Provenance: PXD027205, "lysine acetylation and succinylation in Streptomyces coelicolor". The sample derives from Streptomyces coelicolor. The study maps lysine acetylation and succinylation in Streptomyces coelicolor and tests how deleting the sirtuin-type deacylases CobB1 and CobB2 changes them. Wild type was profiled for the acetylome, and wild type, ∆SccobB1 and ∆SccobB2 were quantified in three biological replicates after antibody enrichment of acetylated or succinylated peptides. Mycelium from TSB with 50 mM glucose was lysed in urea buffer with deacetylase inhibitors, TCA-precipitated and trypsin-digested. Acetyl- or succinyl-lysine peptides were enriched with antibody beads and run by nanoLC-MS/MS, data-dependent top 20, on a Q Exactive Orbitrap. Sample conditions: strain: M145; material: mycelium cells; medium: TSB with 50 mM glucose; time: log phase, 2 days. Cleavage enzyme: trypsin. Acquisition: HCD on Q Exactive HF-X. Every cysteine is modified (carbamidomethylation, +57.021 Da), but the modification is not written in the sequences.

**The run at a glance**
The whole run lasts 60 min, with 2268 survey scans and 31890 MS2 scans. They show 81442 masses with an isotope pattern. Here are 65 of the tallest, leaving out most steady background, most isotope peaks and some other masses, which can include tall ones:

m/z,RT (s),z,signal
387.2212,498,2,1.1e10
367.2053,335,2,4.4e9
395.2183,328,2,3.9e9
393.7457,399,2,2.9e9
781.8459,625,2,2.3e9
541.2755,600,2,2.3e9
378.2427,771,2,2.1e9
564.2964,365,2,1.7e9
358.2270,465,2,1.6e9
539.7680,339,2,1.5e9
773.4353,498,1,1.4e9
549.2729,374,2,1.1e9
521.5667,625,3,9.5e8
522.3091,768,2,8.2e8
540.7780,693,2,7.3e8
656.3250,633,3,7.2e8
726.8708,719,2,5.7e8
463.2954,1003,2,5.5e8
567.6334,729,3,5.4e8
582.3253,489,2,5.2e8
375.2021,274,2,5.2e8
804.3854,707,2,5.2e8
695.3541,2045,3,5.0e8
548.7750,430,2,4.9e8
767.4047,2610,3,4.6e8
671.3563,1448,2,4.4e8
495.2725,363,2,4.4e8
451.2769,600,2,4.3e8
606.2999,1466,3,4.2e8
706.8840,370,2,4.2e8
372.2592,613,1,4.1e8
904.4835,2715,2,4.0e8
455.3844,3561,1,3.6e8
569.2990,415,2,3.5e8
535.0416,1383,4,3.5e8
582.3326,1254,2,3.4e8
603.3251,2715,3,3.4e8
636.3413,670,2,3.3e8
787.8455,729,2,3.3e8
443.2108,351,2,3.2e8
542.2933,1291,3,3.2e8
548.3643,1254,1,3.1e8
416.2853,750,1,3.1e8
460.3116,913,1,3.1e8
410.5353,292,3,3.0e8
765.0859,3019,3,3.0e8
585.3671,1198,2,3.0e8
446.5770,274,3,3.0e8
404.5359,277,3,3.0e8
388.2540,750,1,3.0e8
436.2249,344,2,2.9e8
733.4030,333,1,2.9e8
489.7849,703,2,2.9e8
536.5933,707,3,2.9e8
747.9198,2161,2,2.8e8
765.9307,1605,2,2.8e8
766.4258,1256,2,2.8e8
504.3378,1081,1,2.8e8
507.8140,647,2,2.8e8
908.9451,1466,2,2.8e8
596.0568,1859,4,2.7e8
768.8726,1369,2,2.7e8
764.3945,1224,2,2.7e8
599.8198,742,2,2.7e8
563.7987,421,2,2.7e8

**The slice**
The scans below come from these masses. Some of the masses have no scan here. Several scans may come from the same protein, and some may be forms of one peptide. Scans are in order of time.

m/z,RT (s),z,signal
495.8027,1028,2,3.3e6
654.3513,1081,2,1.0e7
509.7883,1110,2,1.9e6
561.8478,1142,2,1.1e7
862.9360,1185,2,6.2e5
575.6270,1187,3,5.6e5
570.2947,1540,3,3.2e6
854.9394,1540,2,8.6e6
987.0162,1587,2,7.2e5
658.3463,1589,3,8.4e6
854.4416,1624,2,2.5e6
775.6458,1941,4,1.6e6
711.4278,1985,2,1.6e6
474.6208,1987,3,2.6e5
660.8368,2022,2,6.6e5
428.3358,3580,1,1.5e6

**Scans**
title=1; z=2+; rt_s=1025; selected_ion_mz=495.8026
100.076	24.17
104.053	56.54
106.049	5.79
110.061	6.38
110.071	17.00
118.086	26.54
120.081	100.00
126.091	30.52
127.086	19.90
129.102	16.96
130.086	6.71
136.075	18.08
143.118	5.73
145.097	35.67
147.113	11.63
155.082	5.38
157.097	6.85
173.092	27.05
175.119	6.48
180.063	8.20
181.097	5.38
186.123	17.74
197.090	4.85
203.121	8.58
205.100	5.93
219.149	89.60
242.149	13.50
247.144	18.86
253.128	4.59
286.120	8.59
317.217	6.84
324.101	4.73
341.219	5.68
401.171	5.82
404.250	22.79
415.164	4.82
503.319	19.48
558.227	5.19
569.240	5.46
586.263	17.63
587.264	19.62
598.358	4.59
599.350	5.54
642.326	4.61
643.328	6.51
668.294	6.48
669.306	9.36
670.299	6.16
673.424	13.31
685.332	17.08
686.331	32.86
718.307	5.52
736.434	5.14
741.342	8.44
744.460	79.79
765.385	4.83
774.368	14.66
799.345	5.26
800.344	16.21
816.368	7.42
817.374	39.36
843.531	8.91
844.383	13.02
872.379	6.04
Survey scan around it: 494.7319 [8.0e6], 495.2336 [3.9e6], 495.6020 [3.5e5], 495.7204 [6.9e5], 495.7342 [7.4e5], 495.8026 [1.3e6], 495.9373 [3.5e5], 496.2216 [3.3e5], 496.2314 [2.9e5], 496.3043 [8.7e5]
Candidate sequences:
1. FVAK[Acetyl]VSGLK [secure]
Source protein: Aldehyde dehydrogenase (SCO3420, Q9X8J9)
Peak annotations:
120.08  imm(F)
126.09  imm(K(ac)-NH3)
129.10  y1-H2O
130.09  y1-NH3
143.12  imm(K(ac))
147.11  y1
219.15  a2
247.14  b2
317.22  y3
341.22  VAK[Acetyl] internal
404.25  y4
503.32  y5
673.42  y6
744.46  y7
843.53  y8

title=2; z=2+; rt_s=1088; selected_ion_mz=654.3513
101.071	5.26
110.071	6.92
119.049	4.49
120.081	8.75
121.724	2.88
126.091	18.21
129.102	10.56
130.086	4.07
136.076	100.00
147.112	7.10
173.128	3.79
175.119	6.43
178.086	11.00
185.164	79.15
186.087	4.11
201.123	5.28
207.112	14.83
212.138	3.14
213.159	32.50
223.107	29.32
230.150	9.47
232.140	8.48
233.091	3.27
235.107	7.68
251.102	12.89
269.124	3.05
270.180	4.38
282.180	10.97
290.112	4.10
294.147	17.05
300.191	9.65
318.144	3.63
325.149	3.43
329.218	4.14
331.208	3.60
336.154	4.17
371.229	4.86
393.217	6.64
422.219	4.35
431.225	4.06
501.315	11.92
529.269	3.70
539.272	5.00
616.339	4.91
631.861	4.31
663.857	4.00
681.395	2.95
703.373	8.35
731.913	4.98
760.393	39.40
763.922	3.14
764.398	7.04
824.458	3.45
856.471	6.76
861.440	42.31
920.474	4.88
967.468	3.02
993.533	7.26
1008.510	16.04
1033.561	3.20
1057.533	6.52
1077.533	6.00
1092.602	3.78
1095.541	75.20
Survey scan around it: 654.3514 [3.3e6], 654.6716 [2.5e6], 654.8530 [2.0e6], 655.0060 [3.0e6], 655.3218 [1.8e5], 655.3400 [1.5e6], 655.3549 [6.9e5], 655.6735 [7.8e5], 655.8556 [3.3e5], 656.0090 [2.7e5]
Candidate sequences:
1. VISFTGSDK[Acetyl]VGR [secure]
Source protein: Aldehyde dehydrogenase (SCO3420, Q9X8J9)
Peak annotations:
120.08  imm(F)
126.09  imm(K(ac)-NH3)
173.13  IS-CO internal
175.12  y1
185.16  a2
201.12  IS internal
207.11  SF-CO internal
213.16  b2
232.14  y2
235.11  SF internal
270.18  K[Acetyl]V internal
282.18  b3-H2O
300.19  b3
318.14  SFT-H2O internal
331.21  y3
336.15  SFT internal
422.22  y8-H2O(2+)
431.23  y8(2+)
501.32  y4
539.27  y10-H2O(2+)
616.34  y5
703.37  y6
760.39  y7
861.44  y8
1008.51  y9
1077.53  y10-H2O
1095.54  y10

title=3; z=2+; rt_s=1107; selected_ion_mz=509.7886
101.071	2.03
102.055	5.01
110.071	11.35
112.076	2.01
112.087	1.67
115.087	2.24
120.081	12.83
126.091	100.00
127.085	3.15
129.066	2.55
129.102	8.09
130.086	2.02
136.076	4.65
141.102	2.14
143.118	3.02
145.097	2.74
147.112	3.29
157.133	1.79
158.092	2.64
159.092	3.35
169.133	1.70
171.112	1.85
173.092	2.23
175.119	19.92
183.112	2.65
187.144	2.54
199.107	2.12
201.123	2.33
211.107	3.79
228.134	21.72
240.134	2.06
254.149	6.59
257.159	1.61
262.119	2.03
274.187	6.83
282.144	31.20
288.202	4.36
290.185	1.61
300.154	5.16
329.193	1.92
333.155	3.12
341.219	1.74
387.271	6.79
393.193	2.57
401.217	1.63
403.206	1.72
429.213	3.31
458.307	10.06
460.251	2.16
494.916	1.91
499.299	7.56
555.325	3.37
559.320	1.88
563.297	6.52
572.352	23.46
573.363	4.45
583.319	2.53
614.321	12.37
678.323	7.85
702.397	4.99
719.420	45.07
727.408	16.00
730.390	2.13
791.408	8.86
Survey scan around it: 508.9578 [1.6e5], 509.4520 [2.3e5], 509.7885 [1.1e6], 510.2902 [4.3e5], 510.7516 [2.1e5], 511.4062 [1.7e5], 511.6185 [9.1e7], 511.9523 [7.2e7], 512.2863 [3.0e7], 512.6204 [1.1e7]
Candidate sequences:
1. EK[Acetyl]FNALVR [secure]
Source protein: Transcription termination factor Rho (rho, Q8CJR6)
Peak annotations:
102.06  a1
112.09  imm(R-NH3)
120.08  imm(F)
126.09  imm(K(ac)-NH3)
143.12  imm(K(ac))
158.09  y1-NH3
175.12  y1
257.16  y2-NH3
274.19  y2
282.14  b2-H2O
300.15  b2
333.16  FNA internal
387.27  y3
429.21  b3-H2O
458.31  y4
555.33  y5-NH3
572.35  y5
702.40  y6-NH3
719.42  y6

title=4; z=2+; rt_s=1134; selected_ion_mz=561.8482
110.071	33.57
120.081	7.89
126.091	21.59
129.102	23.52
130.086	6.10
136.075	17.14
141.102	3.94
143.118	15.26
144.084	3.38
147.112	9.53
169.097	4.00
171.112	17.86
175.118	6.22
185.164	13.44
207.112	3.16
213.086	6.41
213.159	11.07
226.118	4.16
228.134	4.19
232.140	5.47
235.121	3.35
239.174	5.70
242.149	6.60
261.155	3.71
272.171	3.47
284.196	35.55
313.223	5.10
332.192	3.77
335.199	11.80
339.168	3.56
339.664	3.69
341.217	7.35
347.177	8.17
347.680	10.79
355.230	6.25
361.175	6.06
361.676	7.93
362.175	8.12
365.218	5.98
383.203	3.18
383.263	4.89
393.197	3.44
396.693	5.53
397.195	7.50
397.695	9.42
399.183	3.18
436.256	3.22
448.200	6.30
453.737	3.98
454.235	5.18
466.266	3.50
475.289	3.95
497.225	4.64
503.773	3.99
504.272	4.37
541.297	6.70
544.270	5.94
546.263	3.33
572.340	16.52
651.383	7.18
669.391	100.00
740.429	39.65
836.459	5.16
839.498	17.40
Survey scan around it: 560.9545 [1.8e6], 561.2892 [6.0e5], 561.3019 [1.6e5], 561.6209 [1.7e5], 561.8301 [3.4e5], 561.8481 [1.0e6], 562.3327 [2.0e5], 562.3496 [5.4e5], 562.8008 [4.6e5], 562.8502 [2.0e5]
Candidate sequences:
1. GLIVAPPK[Acetyl]TGK [secure]
Source protein: Transcription termination factor Rho (rho, Q8CJR6)
Peak annotations:
126.09  imm(K(ac)-NH3)
129.10  y1-H2O
130.09  y1-NH3
141.10  AP-CO internal
143.12  a2
147.11  y1
169.10  AP internal
171.11  b2
185.16  IV-CO internal
213.16  IV internal
284.20  b3
335.20  y6(2+)
365.22  PPK[Acetyl] internal
383.26  b4
436.26  APPK[Acetyl] internal
466.27  PPK[Acetyl]T internal
475.29  y4
572.34  y5
651.38  y6-H2O
669.39  y6
740.43  y7
839.50  y8

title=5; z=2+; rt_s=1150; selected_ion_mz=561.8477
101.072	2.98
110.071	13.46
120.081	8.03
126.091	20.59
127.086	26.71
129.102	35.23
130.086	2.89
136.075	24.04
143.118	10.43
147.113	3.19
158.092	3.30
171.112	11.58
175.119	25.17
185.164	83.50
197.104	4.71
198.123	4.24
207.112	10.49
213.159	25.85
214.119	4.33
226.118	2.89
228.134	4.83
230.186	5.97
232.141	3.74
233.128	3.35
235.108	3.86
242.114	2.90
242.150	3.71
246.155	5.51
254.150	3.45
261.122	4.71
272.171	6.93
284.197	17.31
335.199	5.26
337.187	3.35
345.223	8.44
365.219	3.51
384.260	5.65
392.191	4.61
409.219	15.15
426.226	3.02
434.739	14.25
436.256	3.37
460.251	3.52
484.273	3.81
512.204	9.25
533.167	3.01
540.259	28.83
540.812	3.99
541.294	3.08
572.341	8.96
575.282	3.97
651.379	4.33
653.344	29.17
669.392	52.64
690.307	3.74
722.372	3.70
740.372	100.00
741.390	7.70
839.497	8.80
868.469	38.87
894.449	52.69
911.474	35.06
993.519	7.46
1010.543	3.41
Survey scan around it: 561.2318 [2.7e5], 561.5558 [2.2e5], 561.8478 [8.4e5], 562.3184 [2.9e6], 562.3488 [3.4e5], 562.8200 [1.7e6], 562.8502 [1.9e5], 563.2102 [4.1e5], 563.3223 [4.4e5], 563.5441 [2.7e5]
The same precursor as scan 4 and at about the same time. The peaks in common include scan 4's b2, b3, y1, y5, y6, y6(2+) and y8.
Candidate sequences:
1. GLIVAPPK[Acetyl]TGK [probable]
Source protein: Transcription termination factor Rho (rho, Q8CJR6)
Peak annotations:
126.09  imm(K(ac)-NH3)
129.10  y1-H2O
130.09  y1-NH3
143.12  a2
147.11  y1
171.11  b2
284.20  b3
335.20  y6(2+)
572.34  y5
651.38  y6-H2O
669.39  y6
839.50  y8

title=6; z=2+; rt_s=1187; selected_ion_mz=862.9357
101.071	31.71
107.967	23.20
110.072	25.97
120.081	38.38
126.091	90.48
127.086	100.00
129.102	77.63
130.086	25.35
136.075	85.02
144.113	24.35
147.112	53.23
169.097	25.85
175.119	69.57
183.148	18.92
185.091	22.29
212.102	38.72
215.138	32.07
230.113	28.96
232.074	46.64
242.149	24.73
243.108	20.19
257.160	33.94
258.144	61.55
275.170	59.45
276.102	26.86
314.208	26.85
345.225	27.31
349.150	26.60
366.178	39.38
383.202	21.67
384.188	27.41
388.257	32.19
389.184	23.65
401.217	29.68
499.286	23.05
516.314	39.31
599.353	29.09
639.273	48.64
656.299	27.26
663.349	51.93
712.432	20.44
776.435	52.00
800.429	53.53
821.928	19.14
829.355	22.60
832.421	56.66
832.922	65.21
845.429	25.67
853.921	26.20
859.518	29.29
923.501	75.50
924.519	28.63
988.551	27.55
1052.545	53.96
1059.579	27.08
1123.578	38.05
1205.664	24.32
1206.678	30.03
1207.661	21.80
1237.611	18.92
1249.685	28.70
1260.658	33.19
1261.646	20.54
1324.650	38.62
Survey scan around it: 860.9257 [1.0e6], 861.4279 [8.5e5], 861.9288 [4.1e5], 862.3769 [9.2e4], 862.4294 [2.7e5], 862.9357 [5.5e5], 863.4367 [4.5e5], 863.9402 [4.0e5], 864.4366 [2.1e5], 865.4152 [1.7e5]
Candidate sequences:
1. QTK[Acetyl]SNAEFLM[Oxidation]QIQK at M+1 [secure]
Source protein: Transcription termination factor Rho (rho, Q8CJR6)
Peak annotations:
101.07  a1
120.08  imm(F)
126.09  imm(K(ac)-NH3)
129.10  y1-H2O
130.09  y1-NH3
147.11  y1
212.10  b2-H2O
230.11  b2
257.16  y2-H2O
258.14  y2-NH3
275.17  y2
388.26  y3
389.18  LM[Oxidation]Q internal
499.29  y4-NH3
516.31  y4
599.35  y5-CH4SO
663.35  y5
712.43  y6-CH4SO
776.44  y6
853.92  parent-NH3(2+)
923.50  y7
988.55  y8-CH4SO
1052.55  y8
1059.58  y9-CH4SO
1123.58  y9
1237.61  y10
1260.66  y11-CH4SO
1324.65  y11

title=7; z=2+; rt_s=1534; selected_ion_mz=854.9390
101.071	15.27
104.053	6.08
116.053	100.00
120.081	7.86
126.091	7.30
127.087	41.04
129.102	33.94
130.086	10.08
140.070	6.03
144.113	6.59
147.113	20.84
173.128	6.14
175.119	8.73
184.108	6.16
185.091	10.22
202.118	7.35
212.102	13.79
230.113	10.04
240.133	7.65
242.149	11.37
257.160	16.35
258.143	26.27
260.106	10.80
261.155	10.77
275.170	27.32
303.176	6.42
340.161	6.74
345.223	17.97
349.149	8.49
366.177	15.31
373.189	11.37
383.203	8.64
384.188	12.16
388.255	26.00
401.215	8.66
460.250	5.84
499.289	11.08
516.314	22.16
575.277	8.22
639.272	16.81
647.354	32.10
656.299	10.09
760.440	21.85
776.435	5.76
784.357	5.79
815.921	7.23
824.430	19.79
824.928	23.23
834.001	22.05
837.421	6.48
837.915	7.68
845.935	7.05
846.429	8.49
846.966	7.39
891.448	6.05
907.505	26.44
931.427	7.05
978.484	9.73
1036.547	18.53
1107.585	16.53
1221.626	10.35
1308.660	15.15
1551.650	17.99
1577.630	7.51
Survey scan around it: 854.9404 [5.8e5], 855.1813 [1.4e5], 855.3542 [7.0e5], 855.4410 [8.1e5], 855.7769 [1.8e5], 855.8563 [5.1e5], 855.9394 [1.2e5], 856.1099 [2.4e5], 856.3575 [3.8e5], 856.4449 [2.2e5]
Candidate sequences:
1. QTK[Acetyl]SNAEFLMQIQK at M+1 [secure]
Source protein: Transcription termination factor Rho (rho, Q8CJR6)
Peak annotations:
101.07  a1
104.05  imm(M)
120.08  imm(F)
126.09  imm(K(ac)-NH3)
129.10  y1-H2O
130.09  y1-NH3
147.11  y1
202.12  a2
212.10  b2-H2O
230.11  b2
257.16  y2-H2O
258.14  y2-NH3
275.17  y2
373.19  LMQ internal
388.26  y3
499.29  y4-NH3
516.31  y4
647.35  y5
760.44  y6
907.51  y7
1036.55  y8
1107.59  y9
1221.63  y10
1308.66  y11

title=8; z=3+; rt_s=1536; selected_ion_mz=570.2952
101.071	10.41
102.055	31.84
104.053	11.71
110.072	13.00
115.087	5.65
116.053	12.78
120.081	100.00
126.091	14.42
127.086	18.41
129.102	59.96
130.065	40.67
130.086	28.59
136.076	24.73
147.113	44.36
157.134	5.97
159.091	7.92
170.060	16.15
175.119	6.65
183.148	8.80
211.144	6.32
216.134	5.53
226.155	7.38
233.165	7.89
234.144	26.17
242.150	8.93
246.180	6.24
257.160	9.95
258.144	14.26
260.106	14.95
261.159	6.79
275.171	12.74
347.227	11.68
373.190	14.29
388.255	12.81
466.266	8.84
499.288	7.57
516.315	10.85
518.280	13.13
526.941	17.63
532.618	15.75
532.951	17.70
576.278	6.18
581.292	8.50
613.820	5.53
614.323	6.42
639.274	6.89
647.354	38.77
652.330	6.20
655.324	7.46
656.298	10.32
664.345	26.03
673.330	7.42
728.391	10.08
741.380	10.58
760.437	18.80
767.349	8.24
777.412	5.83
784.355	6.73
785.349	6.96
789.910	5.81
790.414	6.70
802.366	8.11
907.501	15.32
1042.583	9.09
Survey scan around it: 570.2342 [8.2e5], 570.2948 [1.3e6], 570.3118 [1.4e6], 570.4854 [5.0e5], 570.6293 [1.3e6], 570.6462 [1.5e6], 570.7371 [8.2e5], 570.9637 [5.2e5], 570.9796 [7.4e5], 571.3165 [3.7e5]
Candidate sequences:
1. QTK[Carbamyl]SNAEFLMQIQK [favoured]
2. [Carbamyl]-QTKSNAEFLMQIQK [outside chance]
The peaks do not settle the modification site.
Source protein: Transcription termination factor Rho (rho, Q8CJR6)
Peak annotations for the leading candidate:
101.07  a1
102.06  imm(E)
104.05  imm(M)
120.08  imm(F)
129.10  y1-H2O
130.09  y1-NH3
147.11  y1
257.16  y2-H2O
258.14  y2-NH3
275.17  y2
373.19  LMQ internal
388.26  y3
499.29  y4-NH3
516.32  y4
647.35  y5
656.30  b6-NH3
673.33  b6
760.44  y6
784.36  b7-H2O
785.35  b7-NH3
802.37  b7
907.50  y7

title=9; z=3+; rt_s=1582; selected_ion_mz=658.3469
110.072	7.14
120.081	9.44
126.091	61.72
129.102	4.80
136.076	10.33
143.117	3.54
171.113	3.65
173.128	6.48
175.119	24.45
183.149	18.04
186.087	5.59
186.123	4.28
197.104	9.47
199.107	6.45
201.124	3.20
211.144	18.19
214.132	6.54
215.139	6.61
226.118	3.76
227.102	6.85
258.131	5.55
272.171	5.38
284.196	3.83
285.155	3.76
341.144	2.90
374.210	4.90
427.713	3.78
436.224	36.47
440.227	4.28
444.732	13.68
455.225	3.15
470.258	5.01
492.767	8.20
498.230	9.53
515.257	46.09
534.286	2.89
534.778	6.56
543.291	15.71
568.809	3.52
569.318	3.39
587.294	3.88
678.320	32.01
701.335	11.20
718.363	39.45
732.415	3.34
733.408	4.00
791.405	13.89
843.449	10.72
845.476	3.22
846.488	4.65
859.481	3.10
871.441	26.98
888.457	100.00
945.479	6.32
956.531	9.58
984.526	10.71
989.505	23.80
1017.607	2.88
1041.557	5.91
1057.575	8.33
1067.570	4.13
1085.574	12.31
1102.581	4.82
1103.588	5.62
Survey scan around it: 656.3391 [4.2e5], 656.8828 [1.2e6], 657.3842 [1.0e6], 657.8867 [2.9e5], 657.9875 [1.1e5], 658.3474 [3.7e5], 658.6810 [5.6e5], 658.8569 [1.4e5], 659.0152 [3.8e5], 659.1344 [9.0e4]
Candidate sequences:
1. GRPEFNK[Acetyl]LTPLYPQDR [secure]
Source protein: Transcription termination factor Rho (rho, Q8CJR6)
Peak annotations:
120.08  imm(F)
126.09  imm(K(ac)-NH3)
136.08  imm(Y)
143.12  imm(K(ac))
171.11  TP-CO internal
175.12  y1
183.15  PL-CO internal
197.10  b2-NH3
199.11  TP internal
211.14  PL internal
214.13  b2
215.14  LT internal
226.12  PQ internal
227.10  PE internal
258.13  y4(2+)
284.20  K[Acetyl]L internal
285.16  NK[Acetyl] internal
341.14  PQD internal
374.21  PLY internal
427.71  b7-NH3(2+)
436.22  b7(2+)
440.23  b4
444.73  y7(2+)
492.77  b8(2+)
498.23  y4-NH3
515.26  y4
534.29  b9-H2O(2+)
534.78  b9-NH3(2+)
543.29  b9(2+)
587.29  b5
678.32  y5
701.34  b6
791.41  y6
843.45  a7
871.44  b7
888.46  y7
956.53  a8
984.53  b8
989.51  y8
1057.58  a9
1067.57  b9-H2O
1085.57  b9
1102.58  y9
1103.59  y9 isotope

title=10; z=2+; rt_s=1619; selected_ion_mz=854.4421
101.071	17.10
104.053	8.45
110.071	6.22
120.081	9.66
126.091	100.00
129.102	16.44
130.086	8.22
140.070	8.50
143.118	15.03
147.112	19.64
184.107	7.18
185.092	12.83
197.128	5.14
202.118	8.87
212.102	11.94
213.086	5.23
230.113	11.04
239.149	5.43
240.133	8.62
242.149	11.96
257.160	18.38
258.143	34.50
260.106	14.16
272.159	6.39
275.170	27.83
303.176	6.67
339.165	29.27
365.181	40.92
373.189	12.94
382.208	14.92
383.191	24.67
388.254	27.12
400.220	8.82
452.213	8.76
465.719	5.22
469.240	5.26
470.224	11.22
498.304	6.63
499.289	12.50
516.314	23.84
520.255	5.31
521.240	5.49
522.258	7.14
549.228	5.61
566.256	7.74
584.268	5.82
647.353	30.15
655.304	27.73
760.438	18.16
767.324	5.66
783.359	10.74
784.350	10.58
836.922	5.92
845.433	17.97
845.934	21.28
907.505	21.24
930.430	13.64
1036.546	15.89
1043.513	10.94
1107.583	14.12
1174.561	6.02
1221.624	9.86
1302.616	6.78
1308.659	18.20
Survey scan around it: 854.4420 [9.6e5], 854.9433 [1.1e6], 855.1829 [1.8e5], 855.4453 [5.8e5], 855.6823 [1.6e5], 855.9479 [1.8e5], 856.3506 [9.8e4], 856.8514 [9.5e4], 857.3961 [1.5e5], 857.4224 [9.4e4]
Candidate sequences:
1. QTK[Acetyl]SNAEFLMQIQK [secure]
Source protein: Transcription termination factor Rho (rho, Q8CJR6)
Peak annotations:
101.07  a1
104.05  imm(M)
120.08  imm(F)
126.09  imm(K(ac)-NH3)
129.10  y1-H2O
130.09  y1-NH3
143.12  imm(K(ac))
147.11  y1
202.12  a2
212.10  b2-H2O
213.09  b2-NH3
230.11  b2
242.15  QI internal
257.16  y2-H2O
258.14  y2-NH3
260.11  MQ internal
272.16  TK[Acetyl] internal
275.17  y2
373.19  LMQ internal
382.21  b3-H2O
383.19  b3-NH3
388.25  y3
400.22  b3
465.72  b8-H2O(2+)
469.24  b4-H2O
470.22  b4-NH3
498.30  y4-H2O
499.29  y4-NH3
516.31  y4
520.26  FLMQ internal
521.24  EFLM internal
522.26  b9-H2O(2+)
584.27  b5-NH3
647.35  y5
655.30  b6-NH3
760.44  y6
783.36  b7-H2O
784.35  b7-NH3
845.43  parent-H2O(2+)
845.93  parent-H2O(2+) isotope
907.51  y7
930.43  b8-H2O
1036.55  y8
1043.51  b9-H2O
1107.58  y9
1174.56  b10-H2O
1221.62  y10
1302.62  b11-H2O
1308.66  y11

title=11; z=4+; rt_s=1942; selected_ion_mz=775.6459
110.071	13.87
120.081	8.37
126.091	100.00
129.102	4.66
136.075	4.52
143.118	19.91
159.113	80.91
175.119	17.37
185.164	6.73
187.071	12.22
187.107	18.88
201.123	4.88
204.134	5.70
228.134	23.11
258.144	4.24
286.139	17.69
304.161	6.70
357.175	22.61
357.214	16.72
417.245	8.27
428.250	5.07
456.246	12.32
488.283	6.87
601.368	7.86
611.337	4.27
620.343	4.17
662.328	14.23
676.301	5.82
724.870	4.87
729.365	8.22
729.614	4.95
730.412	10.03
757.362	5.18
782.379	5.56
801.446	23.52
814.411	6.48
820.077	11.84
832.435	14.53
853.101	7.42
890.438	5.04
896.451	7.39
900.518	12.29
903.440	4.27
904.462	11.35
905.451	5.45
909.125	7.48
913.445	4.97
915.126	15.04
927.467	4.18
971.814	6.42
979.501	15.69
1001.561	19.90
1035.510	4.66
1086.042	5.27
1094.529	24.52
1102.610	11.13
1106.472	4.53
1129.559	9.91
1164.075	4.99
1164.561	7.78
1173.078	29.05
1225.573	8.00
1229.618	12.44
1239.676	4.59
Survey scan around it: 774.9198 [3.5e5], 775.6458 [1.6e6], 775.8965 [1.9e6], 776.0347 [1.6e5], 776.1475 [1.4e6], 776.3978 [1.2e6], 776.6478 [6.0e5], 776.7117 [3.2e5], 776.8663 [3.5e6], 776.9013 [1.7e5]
Candidate sequences:
1. SVK[Acetyl]GEVISSTFDRPAEDHTTVAELAIER [secure]
Source protein: Transcription termination factor Rho (rho, Q8CJR6)
Peak annotations:
110.07  imm(H)
120.08  imm(F)
126.09  imm(K(ac)-NH3)
143.12  imm(K(ac))
159.11  a2
175.12  y1
187.07  GE internal
187.11  b2
201.12  IS internal
228.13  K[Acetyl]G internal
286.14  GEV internal
304.16  y2
357.18  K[Acetyl]GE internal
357.21  b3
417.25  y3
456.25  b9-H2O(2+)
488.28  y4
601.37  y5
611.34  y11-H2O(2+)
620.34  y11(2+)
724.87  b13(2+)
730.41  y6
782.38  y21(3+)
801.45  y7
820.08  y22(3+)
853.10  y23(3+)
900.52  y8
904.46  y16(2+)
915.13  y25(3+)
971.81  y26(3+)
1001.56  y9
1035.51  y18(2+)
1086.04  y19(2+)
1102.61  y10
1129.56  y20(2+)
1164.08  y21-H2O(2+)
1164.56  y21-NH3(2+)
1173.08  y21(2+)
1229.62  y22(2+)
1239.68  y11

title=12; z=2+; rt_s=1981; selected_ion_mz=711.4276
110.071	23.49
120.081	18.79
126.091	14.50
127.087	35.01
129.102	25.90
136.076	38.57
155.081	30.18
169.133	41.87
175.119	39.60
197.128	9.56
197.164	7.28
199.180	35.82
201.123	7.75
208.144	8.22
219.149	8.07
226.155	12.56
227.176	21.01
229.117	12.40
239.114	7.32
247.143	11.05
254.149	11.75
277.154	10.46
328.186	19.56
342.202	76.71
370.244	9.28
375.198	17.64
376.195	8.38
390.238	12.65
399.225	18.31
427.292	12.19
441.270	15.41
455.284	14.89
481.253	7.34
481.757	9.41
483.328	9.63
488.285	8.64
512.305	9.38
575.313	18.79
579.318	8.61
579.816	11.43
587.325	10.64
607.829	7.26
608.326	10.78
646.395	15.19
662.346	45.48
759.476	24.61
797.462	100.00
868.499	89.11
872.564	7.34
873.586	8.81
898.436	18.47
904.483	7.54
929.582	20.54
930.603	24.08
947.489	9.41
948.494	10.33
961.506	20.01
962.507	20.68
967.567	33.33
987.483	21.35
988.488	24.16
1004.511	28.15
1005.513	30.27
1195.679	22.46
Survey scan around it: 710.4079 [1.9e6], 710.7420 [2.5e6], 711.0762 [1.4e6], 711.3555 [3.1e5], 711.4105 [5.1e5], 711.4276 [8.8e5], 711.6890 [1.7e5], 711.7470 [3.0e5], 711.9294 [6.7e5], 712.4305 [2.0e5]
Candidate sequences:
1. IIDLVAPIGK[Acetyl]GQR [secure]
Source protein: Transcription termination factor Rho (rho, Q8CJR6)
Peak annotations:
126.09  imm(K(ac)-NH3)
175.12  y1
199.18  a2
227.18  b2
328.19  DLV internal
342.20  b3
399.23  DLVA internal
427.29  a4
441.27  IDLV internal
455.28  b4
587.33  y5
797.46  y7
868.50  y8
967.57  y9
1195.68  y11

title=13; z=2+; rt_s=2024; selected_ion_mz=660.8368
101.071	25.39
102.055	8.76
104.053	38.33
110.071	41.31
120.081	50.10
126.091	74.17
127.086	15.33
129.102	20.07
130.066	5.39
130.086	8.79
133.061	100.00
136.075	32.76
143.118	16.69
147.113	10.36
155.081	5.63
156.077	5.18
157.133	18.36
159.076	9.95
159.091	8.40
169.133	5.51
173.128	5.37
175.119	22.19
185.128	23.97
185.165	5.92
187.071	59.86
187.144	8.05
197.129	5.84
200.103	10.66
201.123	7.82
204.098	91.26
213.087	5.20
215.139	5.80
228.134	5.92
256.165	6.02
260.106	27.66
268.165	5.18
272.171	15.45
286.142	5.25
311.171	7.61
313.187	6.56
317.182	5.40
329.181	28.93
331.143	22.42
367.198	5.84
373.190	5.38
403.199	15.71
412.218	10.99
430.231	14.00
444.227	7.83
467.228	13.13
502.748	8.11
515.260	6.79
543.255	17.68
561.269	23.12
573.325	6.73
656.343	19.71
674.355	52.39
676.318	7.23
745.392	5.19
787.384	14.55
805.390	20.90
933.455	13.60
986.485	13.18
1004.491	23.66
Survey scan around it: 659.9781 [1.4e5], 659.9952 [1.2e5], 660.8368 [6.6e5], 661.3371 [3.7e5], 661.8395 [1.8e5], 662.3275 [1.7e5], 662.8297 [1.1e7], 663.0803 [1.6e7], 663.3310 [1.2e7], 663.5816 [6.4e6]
Candidate sequences:
1. TGK[Acetyl]TMIMQAIAN [secure]
Source protein: Transcription termination factor Rho (rho, Q8CJR6)
Peak annotations:
101.07  imm(Q)
104.05  imm(M)
126.09  imm(K(ac)-NH3)
133.06  y1
143.12  imm(K(ac))
157.13  AI-CO internal
159.08  b2
185.13  AI internal
187.07  y2-NH3
200.10  QA internal
204.10  y2
228.13  GK[Acetyl] internal
256.17  AIA internal
260.11  MQ internal
311.17  b3-H2O
313.19  QAI internal
317.18  y3
329.18  b3
331.14  MQA internal
373.19  IMQ internal
403.20  b7(2+)
412.22  b4-H2O
430.23  b4
444.23  IMQA internal
467.23  b8(2+)
502.75  b9(2+)
543.26  b5-H2O
561.27  b5
656.34  b6-H2O
674.36  b6
787.38  b7-H2O
805.39  b7
933.46  b8
986.49  b9-H2O
1004.49  b9

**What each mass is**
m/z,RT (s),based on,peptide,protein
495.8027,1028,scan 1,FVAK[Acetyl]VSGLK,Aldehyde dehydrogenase (Q9X8J9)
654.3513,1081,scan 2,VISFTGSDK[Acetyl]VGR,Aldehyde dehydrogenase (Q9X8J9)
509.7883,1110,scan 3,EK[Acetyl]FNALVR,rho
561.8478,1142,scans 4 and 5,GLIVAPPK[Acetyl]TGK,rho
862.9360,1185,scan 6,QTK[Acetyl]SNAEFLM[Oxidation]QIQK at M+1,rho
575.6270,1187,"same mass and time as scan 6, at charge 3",QTK[Acetyl]SNAEFLM[Oxidation]QIQK at M+1,rho
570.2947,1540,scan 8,QTK[Carbamyl]SNAEFLMQIQK (site uncertain),rho
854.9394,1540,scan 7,QTK[Acetyl]SNAEFLMQIQK at M+1,rho
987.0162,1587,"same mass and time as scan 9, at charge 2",GRPEFNK[Acetyl]LTPLYPQDR,rho
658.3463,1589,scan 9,GRPEFNK[Acetyl]LTPLYPQDR,rho
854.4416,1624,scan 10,QTK[Acetyl]SNAEFLMQIQK,rho
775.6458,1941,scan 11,SVK[Acetyl]GEVISSTFDRPAEDHTTVAELAIER,rho
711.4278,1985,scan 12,IIDLVAPIGK[Acetyl]GQR,rho
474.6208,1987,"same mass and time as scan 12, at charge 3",IIDLVAPIGK[Acetyl]GQR,rho
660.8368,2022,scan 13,TGK[Acetyl]TMIMQAIAN,rho
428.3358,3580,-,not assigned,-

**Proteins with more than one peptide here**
- Scans 1 and 2: 2 peptides of Aldehyde dehydrogenase (SCO3420, Q9X8J9). These scans cover residues 227-238 and 308-316 of its 486 residues.
- Scans 3, 4, 5, 6, 7, 8, 9, 10, 11, 12 and 13: 7 peptides of Transcription termination factor Rho (rho, Q8CJR6). These scans cover residues 378-385, 399-414, 428-460, 489-516 and 672-685 of its 694 residues.